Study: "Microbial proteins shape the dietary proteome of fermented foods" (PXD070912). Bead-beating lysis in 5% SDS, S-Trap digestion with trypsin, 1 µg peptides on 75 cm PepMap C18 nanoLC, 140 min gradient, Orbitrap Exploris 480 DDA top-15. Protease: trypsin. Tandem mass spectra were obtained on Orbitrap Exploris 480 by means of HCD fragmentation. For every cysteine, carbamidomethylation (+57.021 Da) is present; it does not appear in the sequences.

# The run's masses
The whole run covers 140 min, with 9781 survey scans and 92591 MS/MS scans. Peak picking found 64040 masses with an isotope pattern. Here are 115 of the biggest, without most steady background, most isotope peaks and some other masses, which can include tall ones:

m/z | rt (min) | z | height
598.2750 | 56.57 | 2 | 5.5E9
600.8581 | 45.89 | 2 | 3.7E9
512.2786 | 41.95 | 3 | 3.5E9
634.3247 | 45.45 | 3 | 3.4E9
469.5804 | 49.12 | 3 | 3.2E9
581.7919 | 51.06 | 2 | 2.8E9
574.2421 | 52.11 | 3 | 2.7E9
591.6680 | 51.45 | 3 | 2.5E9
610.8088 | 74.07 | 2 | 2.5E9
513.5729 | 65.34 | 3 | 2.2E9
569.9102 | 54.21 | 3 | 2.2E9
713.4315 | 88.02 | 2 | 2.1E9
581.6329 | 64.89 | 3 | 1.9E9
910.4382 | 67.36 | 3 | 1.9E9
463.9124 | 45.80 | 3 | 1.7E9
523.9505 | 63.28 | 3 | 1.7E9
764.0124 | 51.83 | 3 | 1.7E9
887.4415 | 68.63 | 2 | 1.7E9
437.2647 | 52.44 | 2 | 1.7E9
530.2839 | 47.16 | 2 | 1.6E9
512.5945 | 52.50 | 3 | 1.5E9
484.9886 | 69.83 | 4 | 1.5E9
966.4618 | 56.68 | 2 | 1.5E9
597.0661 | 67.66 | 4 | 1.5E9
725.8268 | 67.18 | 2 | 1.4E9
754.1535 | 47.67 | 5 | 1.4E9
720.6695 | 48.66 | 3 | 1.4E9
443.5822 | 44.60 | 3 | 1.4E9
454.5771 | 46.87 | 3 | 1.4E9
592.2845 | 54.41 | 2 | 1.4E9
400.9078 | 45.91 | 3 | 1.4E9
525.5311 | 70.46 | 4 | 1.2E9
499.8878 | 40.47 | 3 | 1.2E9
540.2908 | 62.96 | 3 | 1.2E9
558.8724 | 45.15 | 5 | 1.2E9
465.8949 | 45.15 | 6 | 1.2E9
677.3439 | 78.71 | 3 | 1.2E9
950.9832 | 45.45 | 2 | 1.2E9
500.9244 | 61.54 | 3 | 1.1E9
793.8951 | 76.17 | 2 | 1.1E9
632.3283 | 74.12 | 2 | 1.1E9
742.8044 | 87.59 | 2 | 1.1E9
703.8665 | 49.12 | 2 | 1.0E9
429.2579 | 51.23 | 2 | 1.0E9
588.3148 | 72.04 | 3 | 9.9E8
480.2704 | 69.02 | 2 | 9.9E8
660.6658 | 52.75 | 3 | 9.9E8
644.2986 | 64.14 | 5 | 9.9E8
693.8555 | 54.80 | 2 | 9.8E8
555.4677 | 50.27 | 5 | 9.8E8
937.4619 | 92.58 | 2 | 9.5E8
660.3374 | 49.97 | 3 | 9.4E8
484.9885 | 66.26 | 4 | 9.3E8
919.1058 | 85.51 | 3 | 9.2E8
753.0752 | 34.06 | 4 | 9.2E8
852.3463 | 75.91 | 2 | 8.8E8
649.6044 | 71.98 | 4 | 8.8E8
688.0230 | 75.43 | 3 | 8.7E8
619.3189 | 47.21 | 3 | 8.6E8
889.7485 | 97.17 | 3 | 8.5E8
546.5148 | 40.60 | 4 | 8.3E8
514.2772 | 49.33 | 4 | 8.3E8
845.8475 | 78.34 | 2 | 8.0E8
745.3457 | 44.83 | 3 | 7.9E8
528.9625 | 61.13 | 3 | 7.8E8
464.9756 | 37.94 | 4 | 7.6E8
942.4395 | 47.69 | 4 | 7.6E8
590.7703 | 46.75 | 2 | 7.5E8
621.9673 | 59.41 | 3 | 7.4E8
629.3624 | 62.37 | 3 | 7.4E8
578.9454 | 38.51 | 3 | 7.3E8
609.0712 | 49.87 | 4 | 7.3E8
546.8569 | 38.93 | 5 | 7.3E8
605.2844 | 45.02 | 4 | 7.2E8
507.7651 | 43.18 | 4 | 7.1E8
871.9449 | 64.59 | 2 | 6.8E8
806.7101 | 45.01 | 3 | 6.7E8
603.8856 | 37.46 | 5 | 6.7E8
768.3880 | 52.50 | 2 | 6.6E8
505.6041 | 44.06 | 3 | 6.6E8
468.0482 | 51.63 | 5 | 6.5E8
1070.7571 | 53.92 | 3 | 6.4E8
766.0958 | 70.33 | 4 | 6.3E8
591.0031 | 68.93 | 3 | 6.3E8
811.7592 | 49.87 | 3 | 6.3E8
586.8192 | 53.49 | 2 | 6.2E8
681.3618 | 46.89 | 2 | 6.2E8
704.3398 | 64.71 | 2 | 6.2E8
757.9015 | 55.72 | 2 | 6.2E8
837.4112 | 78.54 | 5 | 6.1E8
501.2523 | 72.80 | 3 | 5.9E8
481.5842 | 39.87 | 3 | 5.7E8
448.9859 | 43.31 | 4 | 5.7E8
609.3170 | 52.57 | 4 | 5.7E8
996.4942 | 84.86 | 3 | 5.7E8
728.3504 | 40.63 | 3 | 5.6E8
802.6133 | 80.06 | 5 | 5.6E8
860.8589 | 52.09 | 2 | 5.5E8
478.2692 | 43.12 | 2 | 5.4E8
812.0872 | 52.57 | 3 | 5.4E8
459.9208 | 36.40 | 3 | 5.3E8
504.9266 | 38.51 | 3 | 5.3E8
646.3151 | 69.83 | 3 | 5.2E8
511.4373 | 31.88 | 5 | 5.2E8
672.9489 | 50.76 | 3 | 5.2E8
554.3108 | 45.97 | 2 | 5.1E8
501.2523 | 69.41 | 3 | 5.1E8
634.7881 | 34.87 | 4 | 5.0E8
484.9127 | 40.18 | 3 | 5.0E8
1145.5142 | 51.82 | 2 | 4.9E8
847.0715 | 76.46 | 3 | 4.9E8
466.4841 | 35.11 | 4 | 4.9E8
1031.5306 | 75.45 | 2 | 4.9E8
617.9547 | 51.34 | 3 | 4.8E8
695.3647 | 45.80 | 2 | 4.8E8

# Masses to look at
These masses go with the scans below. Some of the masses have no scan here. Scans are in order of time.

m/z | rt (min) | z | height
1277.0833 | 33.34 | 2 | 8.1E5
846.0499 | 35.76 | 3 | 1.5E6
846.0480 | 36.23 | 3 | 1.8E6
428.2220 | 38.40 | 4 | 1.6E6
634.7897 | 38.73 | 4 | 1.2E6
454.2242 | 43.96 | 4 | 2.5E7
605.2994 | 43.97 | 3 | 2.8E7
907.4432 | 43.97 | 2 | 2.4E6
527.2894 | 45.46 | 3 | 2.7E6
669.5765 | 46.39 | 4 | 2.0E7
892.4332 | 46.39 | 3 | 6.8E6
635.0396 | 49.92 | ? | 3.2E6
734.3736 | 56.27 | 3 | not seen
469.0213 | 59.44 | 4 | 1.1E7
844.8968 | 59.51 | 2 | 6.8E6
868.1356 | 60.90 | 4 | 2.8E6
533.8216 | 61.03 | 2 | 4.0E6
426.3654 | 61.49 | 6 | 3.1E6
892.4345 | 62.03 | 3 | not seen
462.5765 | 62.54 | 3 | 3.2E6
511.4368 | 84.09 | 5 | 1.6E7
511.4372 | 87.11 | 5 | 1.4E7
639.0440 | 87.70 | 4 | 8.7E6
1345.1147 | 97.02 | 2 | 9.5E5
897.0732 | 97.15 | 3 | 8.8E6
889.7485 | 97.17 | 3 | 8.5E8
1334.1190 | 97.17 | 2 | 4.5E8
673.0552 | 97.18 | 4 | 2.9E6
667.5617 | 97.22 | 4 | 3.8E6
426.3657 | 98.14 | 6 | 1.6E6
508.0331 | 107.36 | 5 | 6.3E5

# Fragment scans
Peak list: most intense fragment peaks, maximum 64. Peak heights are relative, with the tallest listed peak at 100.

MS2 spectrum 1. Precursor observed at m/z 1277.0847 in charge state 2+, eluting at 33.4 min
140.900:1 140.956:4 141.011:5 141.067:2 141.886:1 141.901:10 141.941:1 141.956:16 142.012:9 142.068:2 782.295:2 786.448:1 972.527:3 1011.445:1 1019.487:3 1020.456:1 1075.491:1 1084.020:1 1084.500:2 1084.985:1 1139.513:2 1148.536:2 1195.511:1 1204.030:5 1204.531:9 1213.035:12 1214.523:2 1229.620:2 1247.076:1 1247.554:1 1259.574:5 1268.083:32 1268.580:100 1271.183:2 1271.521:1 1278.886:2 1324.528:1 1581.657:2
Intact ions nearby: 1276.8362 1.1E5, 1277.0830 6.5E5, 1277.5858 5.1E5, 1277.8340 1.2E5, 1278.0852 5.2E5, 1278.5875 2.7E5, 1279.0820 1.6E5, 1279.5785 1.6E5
Best candidate: QEEEHEQREEQEWPRKEEK
Match probability: 99%
Peaks accounted for:
y6+ 786.448
y7+ 972.527
y9+ 1229.620
y15++ 1019.487
y16++ 1084.020
y17++ 1148.536
y18++ 1213.035
b6+ 782.295
b9+ 1195.511
b10+ 1324.528
b12+ 1581.657
b17++ 1139.513
b18++ 1204.030
y16-NH3++ 1075.491
y18-NH3++ 1204.531
prec-H2O++ 1268.083
prec-NH3++ 1268.580

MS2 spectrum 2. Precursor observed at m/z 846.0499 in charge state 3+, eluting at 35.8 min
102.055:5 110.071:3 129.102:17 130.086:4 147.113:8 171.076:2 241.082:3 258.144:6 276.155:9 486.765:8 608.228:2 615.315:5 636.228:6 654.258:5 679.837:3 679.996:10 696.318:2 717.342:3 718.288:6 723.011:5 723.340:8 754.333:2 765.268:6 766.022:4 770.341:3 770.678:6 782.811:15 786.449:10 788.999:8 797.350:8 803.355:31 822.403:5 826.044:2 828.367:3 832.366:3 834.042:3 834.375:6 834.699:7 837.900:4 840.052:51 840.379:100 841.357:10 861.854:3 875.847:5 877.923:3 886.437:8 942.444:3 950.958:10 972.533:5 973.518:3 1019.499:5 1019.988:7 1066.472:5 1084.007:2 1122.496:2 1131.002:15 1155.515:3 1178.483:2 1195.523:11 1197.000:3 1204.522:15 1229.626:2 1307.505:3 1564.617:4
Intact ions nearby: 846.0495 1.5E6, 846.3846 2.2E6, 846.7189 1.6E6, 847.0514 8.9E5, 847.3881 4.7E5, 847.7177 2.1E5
Relative to scan 1, this peptide measures about 17.03 Da lighter. Recurring here: scan 1's y6+, y7+, y9+, y15++ and y16++. Shifted by that mass, divided by the ion's charge: that scan's b6+ to 765.268, b9+ to 1178.483, b10+ to 1307.505, b12+ to 1564.617, b17++ to 1131.002.
Best candidate: (-17.03)-QEEEHEQREEQEWPRKEEK
Match probability: 99%
Peaks accounted for:
y1+ 147.113
y2+ 276.155
y6+ 786.449
y7+ 972.533
y7++ 486.765
y9+ 1229.626
y9++ 615.315
y10++ 679.837
y12++ 822.403
y13++ 886.437
y14++ 950.958
y15++ 1019.499
y16++ 1084.007
y16+++ 723.011
y17+++ 766.022
b2+ 241.082
b5+ 636.228
b6+ 765.268
b9+ 1178.483
b10+ 1307.505
b10++ 654.258
b11++ 718.288
b12+ 1564.617
b12++ 782.811
b13++ 875.847
b16++ 1066.472
b17++ 1131.002
b18++ 1195.523
y1-H2O+ 129.102
y1-NH3+ 130.086
y2-H2O+ 258.144
y13-NH3++ 877.923
y14-NH3++ 942.444
b17-NH3++ 1122.496
a5+ 608.228
prec-H2O+++ 840.052
prec-NH3+++ 840.379
E immonium 102.055
H immonium 110.071
y16+++ 13C 723.340

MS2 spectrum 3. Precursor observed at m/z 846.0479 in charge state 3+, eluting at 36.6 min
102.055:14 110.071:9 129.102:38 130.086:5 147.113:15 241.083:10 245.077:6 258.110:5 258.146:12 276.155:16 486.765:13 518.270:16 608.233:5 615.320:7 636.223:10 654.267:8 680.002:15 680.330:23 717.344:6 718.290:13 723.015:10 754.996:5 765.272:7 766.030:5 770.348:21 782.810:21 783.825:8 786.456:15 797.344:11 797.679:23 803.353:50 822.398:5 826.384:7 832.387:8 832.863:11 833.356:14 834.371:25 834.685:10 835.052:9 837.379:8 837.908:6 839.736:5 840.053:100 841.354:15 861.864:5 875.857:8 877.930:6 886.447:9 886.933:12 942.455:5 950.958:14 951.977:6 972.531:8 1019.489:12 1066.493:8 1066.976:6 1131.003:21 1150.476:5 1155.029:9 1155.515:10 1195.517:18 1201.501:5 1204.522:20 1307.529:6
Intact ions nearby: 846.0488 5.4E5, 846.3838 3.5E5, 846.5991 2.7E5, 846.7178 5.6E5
Same precursor as scan 2. The peaks in common include that scan's y7++, y9++, y12++, y13++, y14++, y15++, y16+++ and y17+++.
Best candidate: (-17.03)-QEEEHEQREEQEWPRKEEK
Match probability: 99%
Peaks accounted for:
y1+ 147.113
y2+ 276.155
y6+ 786.456
y7+ 972.531
y7++ 486.765
y9++ 615.320
y12++ 822.398
y13++ 886.447
y14++ 950.958
y15++ 1019.489
y16+++ 723.015
y17+++ 766.030
b2+ 241.083
b5+ 636.223
b6+ 765.272
b10+ 1307.529
b10++ 654.267
b11++ 718.290
b12++ 782.810
b13++ 875.857
b16++ 1066.493
b17++ 1131.003
b18++ 1195.517
y1-H2O+ 129.102
y1-NH3+ 130.086
y2-H2O+ 258.146
y13-NH3++ 877.930
y14-NH3++ 942.455
y18-NH3++ 1204.522
a5+ 608.233
prec-H2O+++ 840.053
internal EQ 258.110
E immonium 102.055
H immonium 110.071

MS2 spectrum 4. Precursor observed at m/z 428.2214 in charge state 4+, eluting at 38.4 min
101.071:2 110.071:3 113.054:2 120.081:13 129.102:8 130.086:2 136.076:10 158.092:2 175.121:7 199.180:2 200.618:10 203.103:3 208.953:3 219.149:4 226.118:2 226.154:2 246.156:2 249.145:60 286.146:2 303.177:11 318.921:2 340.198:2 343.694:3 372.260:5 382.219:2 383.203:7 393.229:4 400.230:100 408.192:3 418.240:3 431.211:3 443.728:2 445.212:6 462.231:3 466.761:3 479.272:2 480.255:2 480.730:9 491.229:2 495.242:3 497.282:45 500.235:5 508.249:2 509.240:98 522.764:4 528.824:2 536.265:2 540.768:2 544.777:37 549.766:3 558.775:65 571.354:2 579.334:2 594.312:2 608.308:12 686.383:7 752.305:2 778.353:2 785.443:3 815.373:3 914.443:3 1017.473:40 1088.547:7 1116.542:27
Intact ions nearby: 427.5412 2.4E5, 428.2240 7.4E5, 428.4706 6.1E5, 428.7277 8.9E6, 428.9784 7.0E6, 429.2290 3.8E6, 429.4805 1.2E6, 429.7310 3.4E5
Best candidate: NQRESYFVDAQPKK
Match probability: 90%
Peaks accounted for:
y3+ 372.260
y5+ 571.354
y6+ 686.383
y6++ 343.694
y7+ 785.443
y7++ 393.229
y8++ 466.761
b6+ 778.353
y1-H2O+ 129.102
y1-NH3+ 130.086
Q immonium 101.071
F immonium 120.081
Y immonium 136.076

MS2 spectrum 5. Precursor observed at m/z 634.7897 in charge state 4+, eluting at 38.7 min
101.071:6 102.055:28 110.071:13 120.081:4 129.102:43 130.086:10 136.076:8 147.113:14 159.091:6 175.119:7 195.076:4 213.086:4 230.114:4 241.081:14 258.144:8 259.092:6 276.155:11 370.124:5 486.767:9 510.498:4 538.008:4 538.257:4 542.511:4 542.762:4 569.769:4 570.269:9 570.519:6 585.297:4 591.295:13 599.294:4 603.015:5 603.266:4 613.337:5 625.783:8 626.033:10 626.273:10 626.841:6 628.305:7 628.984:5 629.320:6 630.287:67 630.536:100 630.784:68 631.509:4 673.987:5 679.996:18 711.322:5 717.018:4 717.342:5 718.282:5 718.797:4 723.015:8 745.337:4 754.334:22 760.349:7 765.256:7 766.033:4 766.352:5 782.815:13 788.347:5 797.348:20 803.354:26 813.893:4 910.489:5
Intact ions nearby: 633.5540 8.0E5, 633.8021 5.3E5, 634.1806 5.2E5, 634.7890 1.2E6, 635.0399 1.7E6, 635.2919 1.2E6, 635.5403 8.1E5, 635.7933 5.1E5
Same neutral mass as scan 2, in a different charge state, but 3 min later. The peaks in common include that scan's b2+, b12++, y1+, y2+, y7++ and y16+++.
Best candidate: (-17.03)-QEEEHEQREEQEWPRKEEK
Match probability: 99%
Peaks accounted for:
y1+ 147.113
y2+ 276.155
y7++ 486.767
y13+++ 591.295
y15+++ 679.996
y16+++ 723.015
y16++++ 542.511
b2+ 241.081
b3+ 370.124
b12++ 782.815
b16+++ 711.322
b17+++ 754.334
b18+++ 797.348
y1-H2O+ 129.102
y1-NH3+ 130.086
y2-H2O+ 258.144
y12-NH3++ 813.893
a2+ 213.086
prec-H2O++++ 630.287
prec-NH3++++ 630.536
internal EE 259.092
Q immonium 101.071
E immonium 102.055
H immonium 110.071
W immonium 159.091
y16++++ 13C 542.762
prec-NH3++++ 13C 630.784

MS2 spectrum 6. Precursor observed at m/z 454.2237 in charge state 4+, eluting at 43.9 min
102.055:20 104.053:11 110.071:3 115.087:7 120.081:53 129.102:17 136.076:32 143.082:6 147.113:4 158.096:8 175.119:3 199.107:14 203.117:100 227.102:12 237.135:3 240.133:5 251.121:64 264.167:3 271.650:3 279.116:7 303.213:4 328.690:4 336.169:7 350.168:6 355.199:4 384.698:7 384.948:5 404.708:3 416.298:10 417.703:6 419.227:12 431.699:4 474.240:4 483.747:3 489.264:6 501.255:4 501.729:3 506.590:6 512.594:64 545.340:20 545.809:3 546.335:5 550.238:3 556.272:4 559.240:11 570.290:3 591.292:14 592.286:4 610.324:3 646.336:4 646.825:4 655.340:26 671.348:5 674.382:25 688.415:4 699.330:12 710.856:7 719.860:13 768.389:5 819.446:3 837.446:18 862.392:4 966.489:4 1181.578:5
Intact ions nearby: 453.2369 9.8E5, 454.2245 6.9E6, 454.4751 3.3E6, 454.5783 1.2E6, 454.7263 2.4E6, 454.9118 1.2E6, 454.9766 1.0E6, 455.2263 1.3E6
Best candidate: FMPEKGSAEYEELRK
Match probability: 99%
Peaks accounted for:
y1+ 147.113
y2+ 303.213
y3+ 416.298
y4+ 545.340
y5+ 674.382
y6+ 837.446
y6++ 419.227
y7+ 966.489
y7++ 483.747
y10+ 1181.578
y10++ 591.292
y11++ 655.340
y12++ 719.860
y13++ 768.389
y13+++ 512.594
y13++++ 384.698
y14+++ 556.272
b2+ 279.116
y1-H2O+ 129.102
y4-H2O++ 264.167
y5-H2O++ 328.690
y11-H2O++ 646.336
y11-NH3++ 646.825
y12-H2O++ 710.856
a2+ 251.121
internal PE-CO 199.107
internal PE 227.102
internal PEK 355.199
internal PEKGSA 570.290
E immonium 102.055
M immonium 104.053
F immonium 120.081
Y immonium 136.076
y13++++ 13C 384.948

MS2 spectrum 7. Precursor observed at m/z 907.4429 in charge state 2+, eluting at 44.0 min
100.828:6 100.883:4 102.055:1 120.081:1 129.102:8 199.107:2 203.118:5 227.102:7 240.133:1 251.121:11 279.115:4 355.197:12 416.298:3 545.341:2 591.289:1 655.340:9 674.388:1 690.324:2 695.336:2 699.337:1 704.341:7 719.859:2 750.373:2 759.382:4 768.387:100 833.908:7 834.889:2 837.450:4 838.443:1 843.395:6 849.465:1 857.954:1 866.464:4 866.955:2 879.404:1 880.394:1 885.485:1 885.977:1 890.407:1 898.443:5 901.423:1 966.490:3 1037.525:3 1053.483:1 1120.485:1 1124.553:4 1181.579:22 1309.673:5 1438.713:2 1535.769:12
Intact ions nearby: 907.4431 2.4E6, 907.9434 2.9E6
Same neutral mass as scan 6, in a different charge state and at about the same time. Shared peaks include scan 6's y5+, y6+, y7+, y10+, y10++, y11++, y12++ and y13++.
Best candidate: FMPEKGSAEYEELRK
Match probability: 99%
Peaks accounted for:
y3+ 416.298
y4+ 545.341
y5+ 674.388
y6+ 837.450
y7+ 966.490
y8+ 1037.525
y9+ 1124.553
y10+ 1181.579
y10++ 591.289
y11+ 1309.673
y11++ 655.340
y12+ 1438.713
y12++ 719.859
y13+ 1535.769
y13++ 768.387
y14++ 833.908
b2+ 279.115
b6+ 690.324
y1-H2O+ 129.102
y13-H2O++ 759.382
a2+ 251.121
prec-H2O++ 898.443
internal PE-CO 199.107
internal PE 227.102
internal PEK 355.197
E immonium 102.055
F immonium 120.081

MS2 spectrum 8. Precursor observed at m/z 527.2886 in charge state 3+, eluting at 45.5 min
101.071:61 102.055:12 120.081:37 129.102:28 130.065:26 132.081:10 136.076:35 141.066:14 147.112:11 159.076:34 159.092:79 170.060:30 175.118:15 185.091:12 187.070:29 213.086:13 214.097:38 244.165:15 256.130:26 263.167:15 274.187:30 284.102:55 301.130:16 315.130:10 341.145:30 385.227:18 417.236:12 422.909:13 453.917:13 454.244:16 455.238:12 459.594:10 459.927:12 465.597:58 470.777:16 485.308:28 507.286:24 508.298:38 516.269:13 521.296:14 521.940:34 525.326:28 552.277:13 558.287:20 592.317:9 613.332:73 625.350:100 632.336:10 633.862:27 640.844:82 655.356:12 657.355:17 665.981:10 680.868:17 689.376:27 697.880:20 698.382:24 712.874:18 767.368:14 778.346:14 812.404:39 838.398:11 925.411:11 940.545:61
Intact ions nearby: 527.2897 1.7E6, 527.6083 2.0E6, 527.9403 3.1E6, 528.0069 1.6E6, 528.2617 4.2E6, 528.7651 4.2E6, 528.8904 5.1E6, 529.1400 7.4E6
Best candidate: SPAVPSPTAVSTGRPR
Match probability: 90%
Peaks accounted for:
y1+ 175.118
y10++ 521.296
y12++ 613.332
y14++ 698.382
b2+ 185.091
b3+ 256.130
y6-H2O+ 655.356
y14-H2O++ 689.376

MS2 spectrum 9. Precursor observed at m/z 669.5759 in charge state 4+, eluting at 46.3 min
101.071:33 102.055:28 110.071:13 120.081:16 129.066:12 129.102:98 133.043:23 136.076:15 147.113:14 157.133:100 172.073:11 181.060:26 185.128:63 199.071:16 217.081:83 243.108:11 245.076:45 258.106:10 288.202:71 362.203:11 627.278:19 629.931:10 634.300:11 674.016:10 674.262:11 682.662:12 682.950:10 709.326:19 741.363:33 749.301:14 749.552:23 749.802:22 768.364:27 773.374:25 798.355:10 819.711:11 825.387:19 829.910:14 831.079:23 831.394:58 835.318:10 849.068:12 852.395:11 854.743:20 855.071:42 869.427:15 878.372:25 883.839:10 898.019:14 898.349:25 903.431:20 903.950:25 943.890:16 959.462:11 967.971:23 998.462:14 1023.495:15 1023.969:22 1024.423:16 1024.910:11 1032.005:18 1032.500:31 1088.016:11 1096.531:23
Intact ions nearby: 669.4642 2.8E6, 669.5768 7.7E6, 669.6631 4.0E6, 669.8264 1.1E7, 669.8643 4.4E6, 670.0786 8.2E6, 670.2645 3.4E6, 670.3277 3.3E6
Best candidate: LAGNQEQEFLKYQQEQGGHQSQK
Match probability: 99%
Peaks accounted for:
y1+ 147.113
y3+ 362.203
y8+ 869.427
y9+ 998.462
y12++ 709.326
y13++ 773.374
y14++ 829.910
y17++ 1032.005
y18++ 1096.531
y22+++ 854.743
b2+ 185.128
b7+ 741.363
b15++ 903.950
b16++ 967.971
y1-H2O+ 129.102
y17-NH3++ 1023.495
y18-NH3++ 1088.016
b8-H2O+ 852.395
b16-NH3++ 959.462
a2+ 157.133
internal AGN 243.108
Q immonium 101.071
E immonium 102.055
H immonium 110.071
F immonium 120.081
Y immonium 136.076
y22+++ 13C 855.071
y17++ 13C 1032.500

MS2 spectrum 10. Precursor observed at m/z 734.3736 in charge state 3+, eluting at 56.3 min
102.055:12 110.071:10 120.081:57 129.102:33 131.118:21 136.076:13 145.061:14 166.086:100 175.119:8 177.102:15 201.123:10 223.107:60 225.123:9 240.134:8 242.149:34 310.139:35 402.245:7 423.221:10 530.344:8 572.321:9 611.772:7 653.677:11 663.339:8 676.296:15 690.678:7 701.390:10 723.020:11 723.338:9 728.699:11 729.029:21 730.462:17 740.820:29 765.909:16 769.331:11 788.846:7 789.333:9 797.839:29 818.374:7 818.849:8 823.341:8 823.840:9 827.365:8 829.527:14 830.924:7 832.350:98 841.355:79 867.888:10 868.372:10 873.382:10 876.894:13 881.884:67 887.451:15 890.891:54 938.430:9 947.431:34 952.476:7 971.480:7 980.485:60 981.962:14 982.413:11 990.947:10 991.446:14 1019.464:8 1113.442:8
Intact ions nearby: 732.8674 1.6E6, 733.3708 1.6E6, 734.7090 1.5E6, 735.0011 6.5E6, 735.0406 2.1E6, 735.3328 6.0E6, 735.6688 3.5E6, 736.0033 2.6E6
Best candidate: LQGENEEEDSGAIVTVKGGLR
Match probability: 90%
Peaks accounted for:
y1+ 175.119
y4+ 402.245
y5+ 530.344
y7+ 730.462
y8+ 829.527
y14++ 701.390
y15++ 765.909
y17++ 887.451
y19++ 980.485
b2+ 242.149
y19-H2O++ 971.480
b2-NH3+ 225.123
b10-H2O+ 1113.442
prec-NH3+++ 728.699
E immonium 102.055
prec-NH3+++ 13C 729.029

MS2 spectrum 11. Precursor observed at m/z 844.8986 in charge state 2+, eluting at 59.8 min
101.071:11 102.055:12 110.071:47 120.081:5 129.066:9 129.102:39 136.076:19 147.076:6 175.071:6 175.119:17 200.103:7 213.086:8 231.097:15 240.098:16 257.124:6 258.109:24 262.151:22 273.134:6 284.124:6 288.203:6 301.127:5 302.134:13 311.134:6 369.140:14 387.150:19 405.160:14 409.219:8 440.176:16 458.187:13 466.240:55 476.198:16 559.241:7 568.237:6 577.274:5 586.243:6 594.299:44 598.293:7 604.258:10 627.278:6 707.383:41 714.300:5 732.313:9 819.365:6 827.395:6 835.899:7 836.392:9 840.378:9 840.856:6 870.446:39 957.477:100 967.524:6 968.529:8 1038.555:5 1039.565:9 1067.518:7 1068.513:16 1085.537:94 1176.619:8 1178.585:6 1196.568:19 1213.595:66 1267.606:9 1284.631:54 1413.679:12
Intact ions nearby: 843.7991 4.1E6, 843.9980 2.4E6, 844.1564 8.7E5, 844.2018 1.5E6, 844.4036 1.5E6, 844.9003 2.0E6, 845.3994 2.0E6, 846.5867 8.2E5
Best candidate: SSTEAQQSYLQGFSR
Match probability: 99%
Peaks accounted for:
y1+ 175.119
y2+ 262.151
y3+ 409.219
y4+ 466.240
y5+ 594.299
y6+ 707.383
y7+ 870.446
y8+ 957.477
y9+ 1085.537
y10+ 1213.595
y11+ 1284.631
y12+ 1413.679
b2+ 175.071
b4+ 405.160
b5+ 476.198
b6+ 604.258
b7+ 732.313
y5-NH3+ 577.274
y9-H2O+ 1067.518
y9-NH3+ 1068.513
y10-NH3+ 1196.568
y10-H2O++ 598.293
y11-NH3+ 1267.606
b3-H2O+ 258.109
b4-H2O+ 387.150
b5-H2O+ 458.187
b6-H2O+ 586.243
b7-H2O+ 714.300
a2+ 147.076
prec-H2O++ 835.899
internal AQ 200.103
internal TE-H2O 213.086
internal TE 231.097
internal QQ 257.124
internal TEA-H2O 284.124
internal TEA 302.134
Q immonium 101.071
E immonium 102.055
F immonium 120.081
Y immonium 136.076

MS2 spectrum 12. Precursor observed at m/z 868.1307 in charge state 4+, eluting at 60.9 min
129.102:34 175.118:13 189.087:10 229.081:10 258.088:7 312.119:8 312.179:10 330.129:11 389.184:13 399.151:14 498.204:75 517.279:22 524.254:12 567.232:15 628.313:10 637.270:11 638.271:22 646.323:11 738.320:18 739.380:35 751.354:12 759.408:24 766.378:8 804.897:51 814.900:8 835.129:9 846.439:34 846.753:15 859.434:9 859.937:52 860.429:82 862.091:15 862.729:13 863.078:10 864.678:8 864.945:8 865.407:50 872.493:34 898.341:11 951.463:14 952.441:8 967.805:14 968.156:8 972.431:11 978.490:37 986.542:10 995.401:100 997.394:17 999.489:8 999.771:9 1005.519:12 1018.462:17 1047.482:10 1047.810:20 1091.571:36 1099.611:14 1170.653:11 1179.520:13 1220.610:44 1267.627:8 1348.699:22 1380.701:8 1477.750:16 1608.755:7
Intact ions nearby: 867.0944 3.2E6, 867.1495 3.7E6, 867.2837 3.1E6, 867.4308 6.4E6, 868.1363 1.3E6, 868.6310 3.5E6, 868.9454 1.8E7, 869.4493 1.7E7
Best candidate: (+42.01)-ADTSGGDAVRPVVICDNKCGCTVPCTGGSTCR
Match probability: 90%
Peaks accounted for:
y1+ 175.118
y6+ 637.270
y7+ 738.320
y8+ 898.341
y9+ 995.401
y9++ 498.204
y28+++ 1018.462
b2+ 229.081
b3+ 330.129
b10+ 972.431
b13+ 1267.627
b14+ 1380.701
b3-H2O+ 312.119
b4-H2O+ 399.151
b22-H2O++ 1179.520
Likely interfering peptide: KMEKELINLATMCR (2+, m/z 868.95): b3+ 389.184, b4+ 517.279, y5+ 638.271, b5+ 646.323, y6+ 751.354, b6+ 759.408, b7+ 872.493, y8+ 978.490, y9+ 1091.571, b9+ 1099.611, b10+ 1170.653, y10+ 1220.610, y11+ 1348.699, y12+ 1477.750

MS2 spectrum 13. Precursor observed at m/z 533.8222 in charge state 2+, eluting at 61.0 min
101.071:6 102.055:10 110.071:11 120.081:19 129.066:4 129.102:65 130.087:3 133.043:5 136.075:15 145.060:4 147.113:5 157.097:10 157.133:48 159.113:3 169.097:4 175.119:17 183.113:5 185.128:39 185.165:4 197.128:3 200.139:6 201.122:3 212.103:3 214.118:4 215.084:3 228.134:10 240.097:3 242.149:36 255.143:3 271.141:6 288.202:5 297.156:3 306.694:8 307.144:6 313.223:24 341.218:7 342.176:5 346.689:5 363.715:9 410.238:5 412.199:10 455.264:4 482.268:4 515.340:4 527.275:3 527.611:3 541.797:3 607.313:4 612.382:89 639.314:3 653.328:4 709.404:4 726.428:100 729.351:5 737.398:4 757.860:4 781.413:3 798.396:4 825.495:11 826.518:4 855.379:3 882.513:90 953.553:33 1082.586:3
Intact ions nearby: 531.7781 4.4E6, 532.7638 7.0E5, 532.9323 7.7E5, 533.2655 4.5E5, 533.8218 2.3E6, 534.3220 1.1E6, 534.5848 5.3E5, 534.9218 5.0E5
Best candidate: LAGVNPNLIR
Match probability: 99%
Peaks accounted for:
y1+ 175.119
y2+ 288.202
y5+ 612.382
y5++ 306.694
y6+ 726.428
y6++ 363.715
y7+ 825.495
y8+ 882.513
y9+ 953.553
b2+ 185.128
b3+ 242.149
b4+ 341.218
b5+ 455.264
y6-NH3+ 709.404
a2+ 157.133
a4+ 313.223
internal AG-CO 101.071
internal AG 129.066
internal GV-CO 129.102
internal GV 157.097
internal NL-CO 200.139
internal NP 212.103
internal VN 214.118
internal NL 228.134
internal GVN 271.141
internal AGVN 342.176

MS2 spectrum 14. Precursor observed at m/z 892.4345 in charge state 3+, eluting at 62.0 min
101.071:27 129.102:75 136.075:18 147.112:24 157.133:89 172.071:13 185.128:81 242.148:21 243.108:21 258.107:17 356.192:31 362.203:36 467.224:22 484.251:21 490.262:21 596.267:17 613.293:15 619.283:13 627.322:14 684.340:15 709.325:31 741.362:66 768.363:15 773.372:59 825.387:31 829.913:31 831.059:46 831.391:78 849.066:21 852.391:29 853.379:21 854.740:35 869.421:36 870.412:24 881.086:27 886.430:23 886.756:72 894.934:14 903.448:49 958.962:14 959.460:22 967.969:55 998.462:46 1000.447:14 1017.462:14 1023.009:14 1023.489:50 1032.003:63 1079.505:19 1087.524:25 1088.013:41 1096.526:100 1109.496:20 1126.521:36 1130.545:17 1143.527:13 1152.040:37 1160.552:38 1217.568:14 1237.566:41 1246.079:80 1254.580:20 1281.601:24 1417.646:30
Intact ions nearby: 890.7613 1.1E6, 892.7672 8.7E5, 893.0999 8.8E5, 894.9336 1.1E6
Same neutral mass as scan 9, in a different charge state, but 16 min later. Recurring here: scan 9's y8+, y9+, y12++, y13++, y14++, y17++, y18++ and y22+++.
Best candidate: LAGNQEQEFLKYQQEQGGHQSQK
Match probability: 99%
Peaks accounted for:
y1+ 147.112
y3+ 362.203
y4+ 490.262
y5+ 627.322
y6+ 684.340
y8+ 869.421
y9+ 998.462
y10+ 1126.521
y11+ 1254.580
y12+ 1417.646
y12++ 709.325
y13++ 773.372
y14++ 829.913
y15++ 903.448
y17++ 1032.003
y18++ 1096.526
y19++ 1160.552
y20++ 1217.568
y21++ 1246.079
y21+++ 831.059
y22++ 1281.601
y22+++ 854.740
b2+ 185.128
b3+ 242.148
b4+ 356.192
b5+ 484.251
b6+ 613.293
b9+ 1017.462
b10+ 1130.545
b16++ 967.969
y1-H2O+ 129.102
y10-NH3+ 1109.496
y11-NH3++ 619.283
y17-NH3++ 1023.489
y18-H2O++ 1087.524
y18-NH3++ 1088.013
y19-NH3++ 1152.040
b5-NH3+ 467.224
b6-NH3+ 596.267
b8-H2O+ 852.391
b15-H2O++ 894.934
b16-H2O++ 958.962
b16-NH3++ 959.460
a2+ 157.133
prec-H2O+++ 886.430
prec-NH3+++ 886.756
internal GN 172.071
internal NQ 243.108
internal QE 258.107
Q immonium 101.071
Y immonium 136.075
y21+++ 13C 831.391

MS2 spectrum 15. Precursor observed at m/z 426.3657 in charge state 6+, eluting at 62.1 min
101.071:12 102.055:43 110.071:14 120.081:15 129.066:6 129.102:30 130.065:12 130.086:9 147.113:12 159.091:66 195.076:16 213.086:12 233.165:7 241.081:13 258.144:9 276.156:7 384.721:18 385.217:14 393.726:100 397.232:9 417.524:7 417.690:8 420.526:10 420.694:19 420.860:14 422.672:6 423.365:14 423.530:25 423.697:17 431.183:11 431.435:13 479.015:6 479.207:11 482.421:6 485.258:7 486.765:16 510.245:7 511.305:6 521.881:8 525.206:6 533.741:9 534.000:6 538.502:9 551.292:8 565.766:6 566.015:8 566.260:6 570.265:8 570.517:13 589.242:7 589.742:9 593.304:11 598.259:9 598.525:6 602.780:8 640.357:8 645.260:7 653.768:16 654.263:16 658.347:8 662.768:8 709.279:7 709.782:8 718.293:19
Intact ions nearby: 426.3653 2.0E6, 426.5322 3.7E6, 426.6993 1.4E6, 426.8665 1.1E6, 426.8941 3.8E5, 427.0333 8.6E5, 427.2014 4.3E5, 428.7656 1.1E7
Relative to scan 5, this peptide measures about 17.02 Da heavier. Shared peaks include scan 5's y1+, y2+ and y7++.
Best candidate: QEEEHEQREEQEWPRKEEK
Match probability: 90%
Peaks accounted for:
y1+ 147.113
y2+ 276.156
y6++ 393.726
y7++ 486.765
y8++ 551.292
b8++ 533.741
b9++ 598.259
b10++ 662.768
y1-H2O+ 129.102
y1-NH3+ 130.086
y2-H2O+ 258.144
y6-H2O++ 384.721
y6-NH3++ 385.217
b2-NH3+ 241.081
b9-H2O++ 589.242
b9-NH3++ 589.742
b10-H2O++ 653.768
b10-NH3++ 654.263
b11-NH3++ 718.293
a1+ 101.071
prec-H2O^6 423.365
prec-NH3^6 423.530
E immonium 102.055
H immonium 110.071
W immonium 159.091
prec-NH3^6 13C 423.697

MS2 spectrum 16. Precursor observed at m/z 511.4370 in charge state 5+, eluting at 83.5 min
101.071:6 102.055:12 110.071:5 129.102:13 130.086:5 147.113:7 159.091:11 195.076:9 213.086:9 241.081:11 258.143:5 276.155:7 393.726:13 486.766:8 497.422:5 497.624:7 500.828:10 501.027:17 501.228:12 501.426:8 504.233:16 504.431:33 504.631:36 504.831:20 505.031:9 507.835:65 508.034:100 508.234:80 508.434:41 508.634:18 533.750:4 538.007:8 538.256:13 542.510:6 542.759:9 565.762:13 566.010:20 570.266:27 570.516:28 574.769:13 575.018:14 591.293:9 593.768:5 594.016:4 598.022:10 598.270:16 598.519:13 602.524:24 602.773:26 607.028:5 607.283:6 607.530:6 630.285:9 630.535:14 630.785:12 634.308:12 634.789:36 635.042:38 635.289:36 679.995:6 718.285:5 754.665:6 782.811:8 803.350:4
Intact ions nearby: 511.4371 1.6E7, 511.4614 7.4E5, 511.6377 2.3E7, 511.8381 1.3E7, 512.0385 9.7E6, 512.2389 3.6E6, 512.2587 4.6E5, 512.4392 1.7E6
The same neutral mass as scan 15, at another charge, but 21 min later. Shared peaks include that scan's y1+, y2+, y6++ and y7++.
Best candidate: QEEEHEQREEQEWPRKEEK
Match probability: 90%
Peaks accounted for:
y1+ 147.113
y2+ 276.155
y6++ 393.726
y7++ 486.766
y13+++ 591.293
y14+++ 634.308
y15+++ 679.995
y1-H2O+ 129.102
y1-NH3+ 130.086
y2-H2O+ 258.143
b2-NH3+ 241.081
b11-NH3++ 718.285
b12-NH3++ 782.811
a1+ 101.071
prec-H2O^5 507.835
prec-NH3^5 508.034
E immonium 102.055
H immonium 110.071
W immonium 159.091
prec-NH3^5 13C 508.234
prec-NH3^5 13C2 508.434
prec-NH3^5 13C3 508.634

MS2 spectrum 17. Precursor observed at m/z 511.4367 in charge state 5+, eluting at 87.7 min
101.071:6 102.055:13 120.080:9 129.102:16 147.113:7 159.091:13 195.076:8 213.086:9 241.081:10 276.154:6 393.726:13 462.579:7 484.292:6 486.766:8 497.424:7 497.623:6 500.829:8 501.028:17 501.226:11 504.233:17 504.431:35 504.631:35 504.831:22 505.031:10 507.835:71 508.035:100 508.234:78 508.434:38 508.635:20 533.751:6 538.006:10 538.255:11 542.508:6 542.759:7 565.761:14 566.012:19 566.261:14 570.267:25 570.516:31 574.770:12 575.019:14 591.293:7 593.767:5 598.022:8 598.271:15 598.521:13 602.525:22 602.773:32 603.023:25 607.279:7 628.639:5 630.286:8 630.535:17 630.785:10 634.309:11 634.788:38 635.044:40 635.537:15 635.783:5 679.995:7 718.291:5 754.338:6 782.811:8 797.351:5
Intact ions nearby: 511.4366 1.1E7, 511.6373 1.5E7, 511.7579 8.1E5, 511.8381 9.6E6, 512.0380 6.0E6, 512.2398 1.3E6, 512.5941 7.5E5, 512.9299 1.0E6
Same precursor as scan 16, but 4 min later. Recurring here: scan 16's y1+, y2+, y6++, y7++, y13+++, y14+++ and y15+++.
Best candidate: QEEEHEQREEQEWPRKEEK
Match probability: 90%
Peaks accounted for:
y1+ 147.113
y2+ 276.154
y6++ 393.726
y7++ 486.766
y13+++ 591.293
y14+++ 634.309
y15+++ 679.995
y1-H2O+ 129.102
b2-NH3+ 241.081
b11-NH3++ 718.291
b12-NH3++ 782.811
a1+ 101.071
prec-H2O^5 507.835
prec-NH3^5 508.035
E immonium 102.055
W immonium 159.091
prec-NH3^5 13C 508.234
prec-NH3^5 13C2 508.434
prec-NH3^5 13C3 508.635

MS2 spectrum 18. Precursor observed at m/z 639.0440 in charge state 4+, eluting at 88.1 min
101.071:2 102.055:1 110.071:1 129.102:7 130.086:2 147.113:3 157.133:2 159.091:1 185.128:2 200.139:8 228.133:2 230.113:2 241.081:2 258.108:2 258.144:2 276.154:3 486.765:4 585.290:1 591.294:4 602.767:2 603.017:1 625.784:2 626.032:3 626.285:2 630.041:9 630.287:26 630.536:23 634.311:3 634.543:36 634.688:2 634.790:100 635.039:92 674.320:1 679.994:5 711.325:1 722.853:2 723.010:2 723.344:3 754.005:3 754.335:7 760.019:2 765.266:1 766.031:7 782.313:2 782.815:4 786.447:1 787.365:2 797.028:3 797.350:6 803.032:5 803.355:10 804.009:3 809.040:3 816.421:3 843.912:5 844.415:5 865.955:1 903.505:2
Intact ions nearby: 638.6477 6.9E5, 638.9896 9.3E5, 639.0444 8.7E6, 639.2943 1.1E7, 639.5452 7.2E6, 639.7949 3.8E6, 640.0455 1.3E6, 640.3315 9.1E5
The same neutral mass as scan 17, in a different charge state and at about the same time. Recurring here: scan 17's y1+, y2+, y7++, y13+++, y14+++ and y15+++.
Best candidate: QEEEHEQREEQEWPRKEEK
Match probability: 99%
Peaks accounted for:
y1+ 147.113
y2+ 276.154
y6+ 786.447
y7++ 486.765
y13+++ 591.294
y14+++ 634.311
y15+++ 679.994
y16+++ 723.010
y17+++ 766.031
y18+++ 809.040
b2+ 258.108
b17+++ 760.019
b18+++ 803.032
y1-H2O+ 129.102
y1-NH3+ 130.086
y2-H2O+ 258.144
b2-NH3+ 241.081
b6-NH3+ 765.266
b12-H2O++ 782.313
b12-NH3++ 782.815
a1+ 101.071
a2+ 230.113
prec-H2O++++ 634.543
prec-NH3++++ 634.790
E immonium 102.055
H immonium 110.071
W immonium 159.091
prec-NH3++++ 13C 635.039
y16+++ 13C 723.344

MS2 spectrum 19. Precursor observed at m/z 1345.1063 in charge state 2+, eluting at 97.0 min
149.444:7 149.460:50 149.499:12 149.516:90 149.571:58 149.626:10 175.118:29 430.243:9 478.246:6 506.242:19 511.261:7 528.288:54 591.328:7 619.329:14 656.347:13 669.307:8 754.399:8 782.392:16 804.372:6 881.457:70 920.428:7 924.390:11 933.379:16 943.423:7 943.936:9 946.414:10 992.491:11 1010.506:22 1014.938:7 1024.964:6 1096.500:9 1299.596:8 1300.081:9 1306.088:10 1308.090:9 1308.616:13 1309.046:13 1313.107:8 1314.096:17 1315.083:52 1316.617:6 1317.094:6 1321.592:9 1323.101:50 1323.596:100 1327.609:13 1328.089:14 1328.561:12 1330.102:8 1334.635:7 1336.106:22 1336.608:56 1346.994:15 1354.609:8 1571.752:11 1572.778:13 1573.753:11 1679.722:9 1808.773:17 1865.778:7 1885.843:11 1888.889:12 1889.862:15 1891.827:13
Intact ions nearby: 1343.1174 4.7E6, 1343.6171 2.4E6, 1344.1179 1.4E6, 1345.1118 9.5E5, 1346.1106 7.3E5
Best candidate: GIFGMIYPGCPSTFEEPQQPQQR + a sodium ion in place of a proton (+21.982 Da) (site open)
Match probability: 90%
Peaks accounted for:
y1+ 175.118
y4+ 528.288
y5+ 656.347
y7+ 881.457
y8+ 1010.506
y10+ 1308.616
y22++ 1316.617
b5+ 506.242
b6+ 619.329
b7+ 782.392
b10+ 1096.500
b15+ 1679.722
b16+ 1808.773
y4-NH3+ 511.261
y8-H2O+ 992.491
y22-NH3++ 1308.090
a5+ 478.246
a7+ 754.399
prec-H2O++ 1336.106
prec-NH3++ 1336.608

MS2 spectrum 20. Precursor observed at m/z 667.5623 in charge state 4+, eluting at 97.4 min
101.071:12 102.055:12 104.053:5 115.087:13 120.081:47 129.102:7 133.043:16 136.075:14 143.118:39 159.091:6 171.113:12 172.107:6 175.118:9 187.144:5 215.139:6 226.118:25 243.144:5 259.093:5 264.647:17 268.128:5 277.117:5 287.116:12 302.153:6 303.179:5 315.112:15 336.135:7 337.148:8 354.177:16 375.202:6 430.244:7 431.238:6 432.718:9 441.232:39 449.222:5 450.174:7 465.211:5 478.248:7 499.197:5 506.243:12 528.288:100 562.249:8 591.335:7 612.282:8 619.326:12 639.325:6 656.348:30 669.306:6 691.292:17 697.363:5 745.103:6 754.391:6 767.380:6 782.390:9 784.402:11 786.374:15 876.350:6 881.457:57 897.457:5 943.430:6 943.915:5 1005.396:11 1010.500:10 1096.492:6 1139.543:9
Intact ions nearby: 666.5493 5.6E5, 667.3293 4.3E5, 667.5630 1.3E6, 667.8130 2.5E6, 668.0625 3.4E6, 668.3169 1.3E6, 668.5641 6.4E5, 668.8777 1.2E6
Compared with scan 19, this peptide measures about 21.98 Da lighter. Shared peaks include scan 19's b6+, b7+, b10+, y1+, y4+, y5+, y7+ and y8+.
Best candidate: GIFGMIYPGCPSTFEEPQQPQQR
Match probability: 99%
Peaks accounted for:
y1+ 175.118
y2+ 303.179
y3+ 431.238
y4+ 528.288
y4++ 264.647
y5+ 656.348
y6+ 784.402
y7+ 881.457
y7++ 441.232
y8+ 1010.500
y9+ 1139.543
y13++ 786.374
y16++ 943.430
b2+ 171.113
b4+ 375.202
b5+ 506.243
b6+ 619.326
b7+ 782.390
b10+ 1096.492
y5-NH3+ 639.325
y6-NH3+ 767.380
y7-NH3++ 432.718
a2+ 143.118
a5+ 478.248
a6+ 591.335
a7+ 754.391
internal PQ 226.118
internal EE 259.093
internal FE 277.117
internal GMI 302.153
internal PGC 315.112
internal FGM 336.135
internal PQQ 354.177
internal IFGM 449.222
internal PGCPS 499.197
internal PSTFE 562.249
internal PSTFEE 691.292
Q immonium 101.071
E immonium 102.055
M immonium 104.053
F immonium 120.081
C(cam) immonium 133.043
Y immonium 136.075

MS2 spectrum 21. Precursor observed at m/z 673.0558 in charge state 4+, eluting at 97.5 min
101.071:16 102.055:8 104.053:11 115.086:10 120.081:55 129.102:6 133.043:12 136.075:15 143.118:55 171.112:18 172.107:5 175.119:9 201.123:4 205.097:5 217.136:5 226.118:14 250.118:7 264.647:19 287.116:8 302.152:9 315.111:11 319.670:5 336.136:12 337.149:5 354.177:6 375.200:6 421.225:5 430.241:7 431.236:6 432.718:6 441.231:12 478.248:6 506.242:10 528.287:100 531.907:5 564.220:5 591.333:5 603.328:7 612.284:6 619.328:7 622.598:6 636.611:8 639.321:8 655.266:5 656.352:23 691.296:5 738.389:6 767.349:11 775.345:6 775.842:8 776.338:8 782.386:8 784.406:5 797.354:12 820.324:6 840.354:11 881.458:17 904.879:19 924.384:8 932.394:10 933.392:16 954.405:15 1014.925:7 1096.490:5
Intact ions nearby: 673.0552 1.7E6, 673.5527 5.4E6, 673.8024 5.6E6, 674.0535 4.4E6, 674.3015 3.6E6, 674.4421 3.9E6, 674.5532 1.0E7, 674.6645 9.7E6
Same neutral mass as scan 19, in a different charge state and at about the same time. The peaks in common include that scan's b5+, b6+, b7+, b10+, y1+, y4+, y5+ and y7+.
Best candidate: GIFGMIYPGCPSTFEEPQQPQQR and a sodium ion in place of a proton (+21.982 Da), position not fixed by the fragments
Match probability: 90%
Peaks accounted for:
y1+ 175.119
y3+ 431.236
y4+ 528.287
y4++ 264.647
y5+ 656.352
y6+ 784.406
y7+ 881.458
y7++ 441.231
y16++ 954.405
b2+ 171.112
b4+ 375.200
b5+ 506.242
b6+ 619.328
b7+ 782.386
b10+ 1096.490
y5-NH3+ 639.321
y7-NH3++ 432.718
a2+ 143.118
a5+ 478.248
a6+ 591.333
internal FG 205.097
internal PQ 226.118
internal GMI 302.152
internal PGC 315.111
internal FGM 336.136
internal PQQ 354.177
Q immonium 101.071
E immonium 102.055
M immonium 104.053
F immonium 120.081
C(cam) immonium 133.043
Y immonium 136.075

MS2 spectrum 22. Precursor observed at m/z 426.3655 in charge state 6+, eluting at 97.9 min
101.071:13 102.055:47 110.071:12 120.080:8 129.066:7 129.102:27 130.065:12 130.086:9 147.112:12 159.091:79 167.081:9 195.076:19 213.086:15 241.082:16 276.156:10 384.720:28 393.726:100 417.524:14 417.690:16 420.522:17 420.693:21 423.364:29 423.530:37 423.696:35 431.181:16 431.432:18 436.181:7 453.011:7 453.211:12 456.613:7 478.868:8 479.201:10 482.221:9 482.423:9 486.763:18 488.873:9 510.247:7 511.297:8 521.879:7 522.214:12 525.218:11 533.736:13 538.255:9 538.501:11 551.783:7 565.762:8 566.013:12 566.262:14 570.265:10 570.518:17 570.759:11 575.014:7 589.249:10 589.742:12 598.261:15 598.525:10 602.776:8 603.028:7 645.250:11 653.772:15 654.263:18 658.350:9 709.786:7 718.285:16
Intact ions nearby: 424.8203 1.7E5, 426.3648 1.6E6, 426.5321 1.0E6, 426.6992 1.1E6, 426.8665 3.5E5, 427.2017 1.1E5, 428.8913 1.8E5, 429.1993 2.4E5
The same neutral mass as scan 16, in a different charge state, but 14 min later. Shared peaks include that scan's y1+, y2+, y6++ and y7++.
Best candidate: QEEEHEQREEQEWPRKEEK
Match probability: 90%
Peaks accounted for:
y1+ 147.112
y2+ 276.156
y6++ 393.726
y7++ 486.763
b8++ 533.736
b9++ 598.261
y1-H2O+ 129.102
y1-NH3+ 130.086
y6-H2O++ 384.720
b2-NH3+ 241.082
b8-NH3++ 525.218
b9-H2O++ 589.249
b9-NH3++ 589.742
b10-H2O++ 653.772
b10-NH3++ 654.263
b11-NH3++ 718.285
a1+ 101.071
prec-H2O^6 423.364
prec-NH3^6 423.530
internal PRKE 511.297
E immonium 102.055
H immonium 110.071
W immonium 159.091
prec-NH3^6 13C 423.696

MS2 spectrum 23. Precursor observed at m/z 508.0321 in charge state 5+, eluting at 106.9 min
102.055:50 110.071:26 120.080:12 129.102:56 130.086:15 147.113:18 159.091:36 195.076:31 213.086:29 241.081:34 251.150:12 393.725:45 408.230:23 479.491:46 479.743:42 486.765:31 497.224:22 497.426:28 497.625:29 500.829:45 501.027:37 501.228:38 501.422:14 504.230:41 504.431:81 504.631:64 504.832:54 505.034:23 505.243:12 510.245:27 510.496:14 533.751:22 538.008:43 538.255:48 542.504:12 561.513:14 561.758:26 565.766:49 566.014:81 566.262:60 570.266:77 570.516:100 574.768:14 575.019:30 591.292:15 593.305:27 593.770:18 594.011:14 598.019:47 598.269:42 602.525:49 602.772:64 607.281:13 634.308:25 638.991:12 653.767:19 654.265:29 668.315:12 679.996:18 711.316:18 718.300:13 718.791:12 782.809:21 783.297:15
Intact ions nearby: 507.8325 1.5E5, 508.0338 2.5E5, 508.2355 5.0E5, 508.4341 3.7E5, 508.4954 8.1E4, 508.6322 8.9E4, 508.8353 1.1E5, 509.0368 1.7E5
The same neutral mass as scan 3, at another charge, but 70 min later. Shared peaks include scan 3's b2+, b10++, b12++, y1+ and y7++.
Best candidate: (-17.03)-QEEEHEQREEQEWPRKEEK
Match probability: 99%
Peaks accounted for:
y1+ 147.113
y6++ 393.725
y7++ 486.765
y13+++ 591.292
y14+++ 634.308
y15+++ 679.996
b2+ 241.081
b10++ 654.265
b12++ 782.809
b16+++ 711.316
y1-H2O+ 129.102
y1-NH3+ 130.086
a2+ 213.086
prec-H2O^5 504.431
prec-NH3^5 504.631
E immonium 102.055
H immonium 110.071
W immonium 159.091
prec-NH3^5 13C 504.832
prec-NH3^5 13C2 505.034

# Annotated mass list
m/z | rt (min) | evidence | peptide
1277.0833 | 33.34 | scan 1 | QEEEHEQREEQEWPRKEEK
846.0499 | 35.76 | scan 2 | (-17.03)-QEEEHEQREEQEWPRKEEK
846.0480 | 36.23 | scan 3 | (-17.03)-QEEEHEQREEQEWPRKEEK
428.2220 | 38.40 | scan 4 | NQRESYFVDAQPKK
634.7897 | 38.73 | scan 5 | (-17.03)-QEEEHEQREEQEWPRKEEK
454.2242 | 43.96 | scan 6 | FMPEKGSAEYEELRK
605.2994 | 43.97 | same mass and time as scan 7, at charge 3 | FMPEKGSAEYEELRK
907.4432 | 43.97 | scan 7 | FMPEKGSAEYEELRK
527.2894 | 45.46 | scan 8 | SPAVPSPTAVSTGRPR
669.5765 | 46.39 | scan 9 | LAGNQEQEFLKYQQEQGGHQSQK
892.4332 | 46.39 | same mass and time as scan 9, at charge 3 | LAGNQEQEFLKYQQEQGGHQSQK
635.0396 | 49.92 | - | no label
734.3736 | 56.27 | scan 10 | LQGENEEEDSGAIVTVKGGLR
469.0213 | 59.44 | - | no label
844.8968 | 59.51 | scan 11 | SSTEAQQSYLQGFSR
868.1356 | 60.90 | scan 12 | (+42.01)-ADTSGGDAVRPVVICDNKCGCTVPCTGGSTCR
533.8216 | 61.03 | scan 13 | LAGVNPNLIR
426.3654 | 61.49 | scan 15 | QEEEHEQREEQEWPRKEEK
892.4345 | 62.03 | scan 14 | LAGNQEQEFLKYQQEQGGHQSQK
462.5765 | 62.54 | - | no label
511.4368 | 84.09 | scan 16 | QEEEHEQREEQEWPRKEEK
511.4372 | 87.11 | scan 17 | QEEEHEQREEQEWPRKEEK
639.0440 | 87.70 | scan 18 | QEEEHEQREEQEWPRKEEK
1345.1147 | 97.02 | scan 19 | GIFGMIYPGCPSTFEEPQQPQQR with a sodium ion in place of a proton (+21.982 Da); the site is not settled
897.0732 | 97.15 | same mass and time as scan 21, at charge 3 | GIFGMIYPGCPSTFEEPQQPQQR with a sodium ion in place of a proton (+21.982 Da); the site is not settled
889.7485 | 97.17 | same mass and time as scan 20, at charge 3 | GIFGMIYPGCPSTFEEPQQPQQR
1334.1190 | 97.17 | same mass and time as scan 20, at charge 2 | GIFGMIYPGCPSTFEEPQQPQQR
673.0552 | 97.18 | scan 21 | GIFGMIYPGCPSTFEEPQQPQQR with a sodium ion in place of a proton (+21.982 Da) (unlocalised)
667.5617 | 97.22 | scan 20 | GIFGMIYPGCPSTFEEPQQPQQR
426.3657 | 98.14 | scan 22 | QEEEHEQREEQEWPRKEEK
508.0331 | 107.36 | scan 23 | (-17.03)-QEEEHEQREEQEWPRKEEK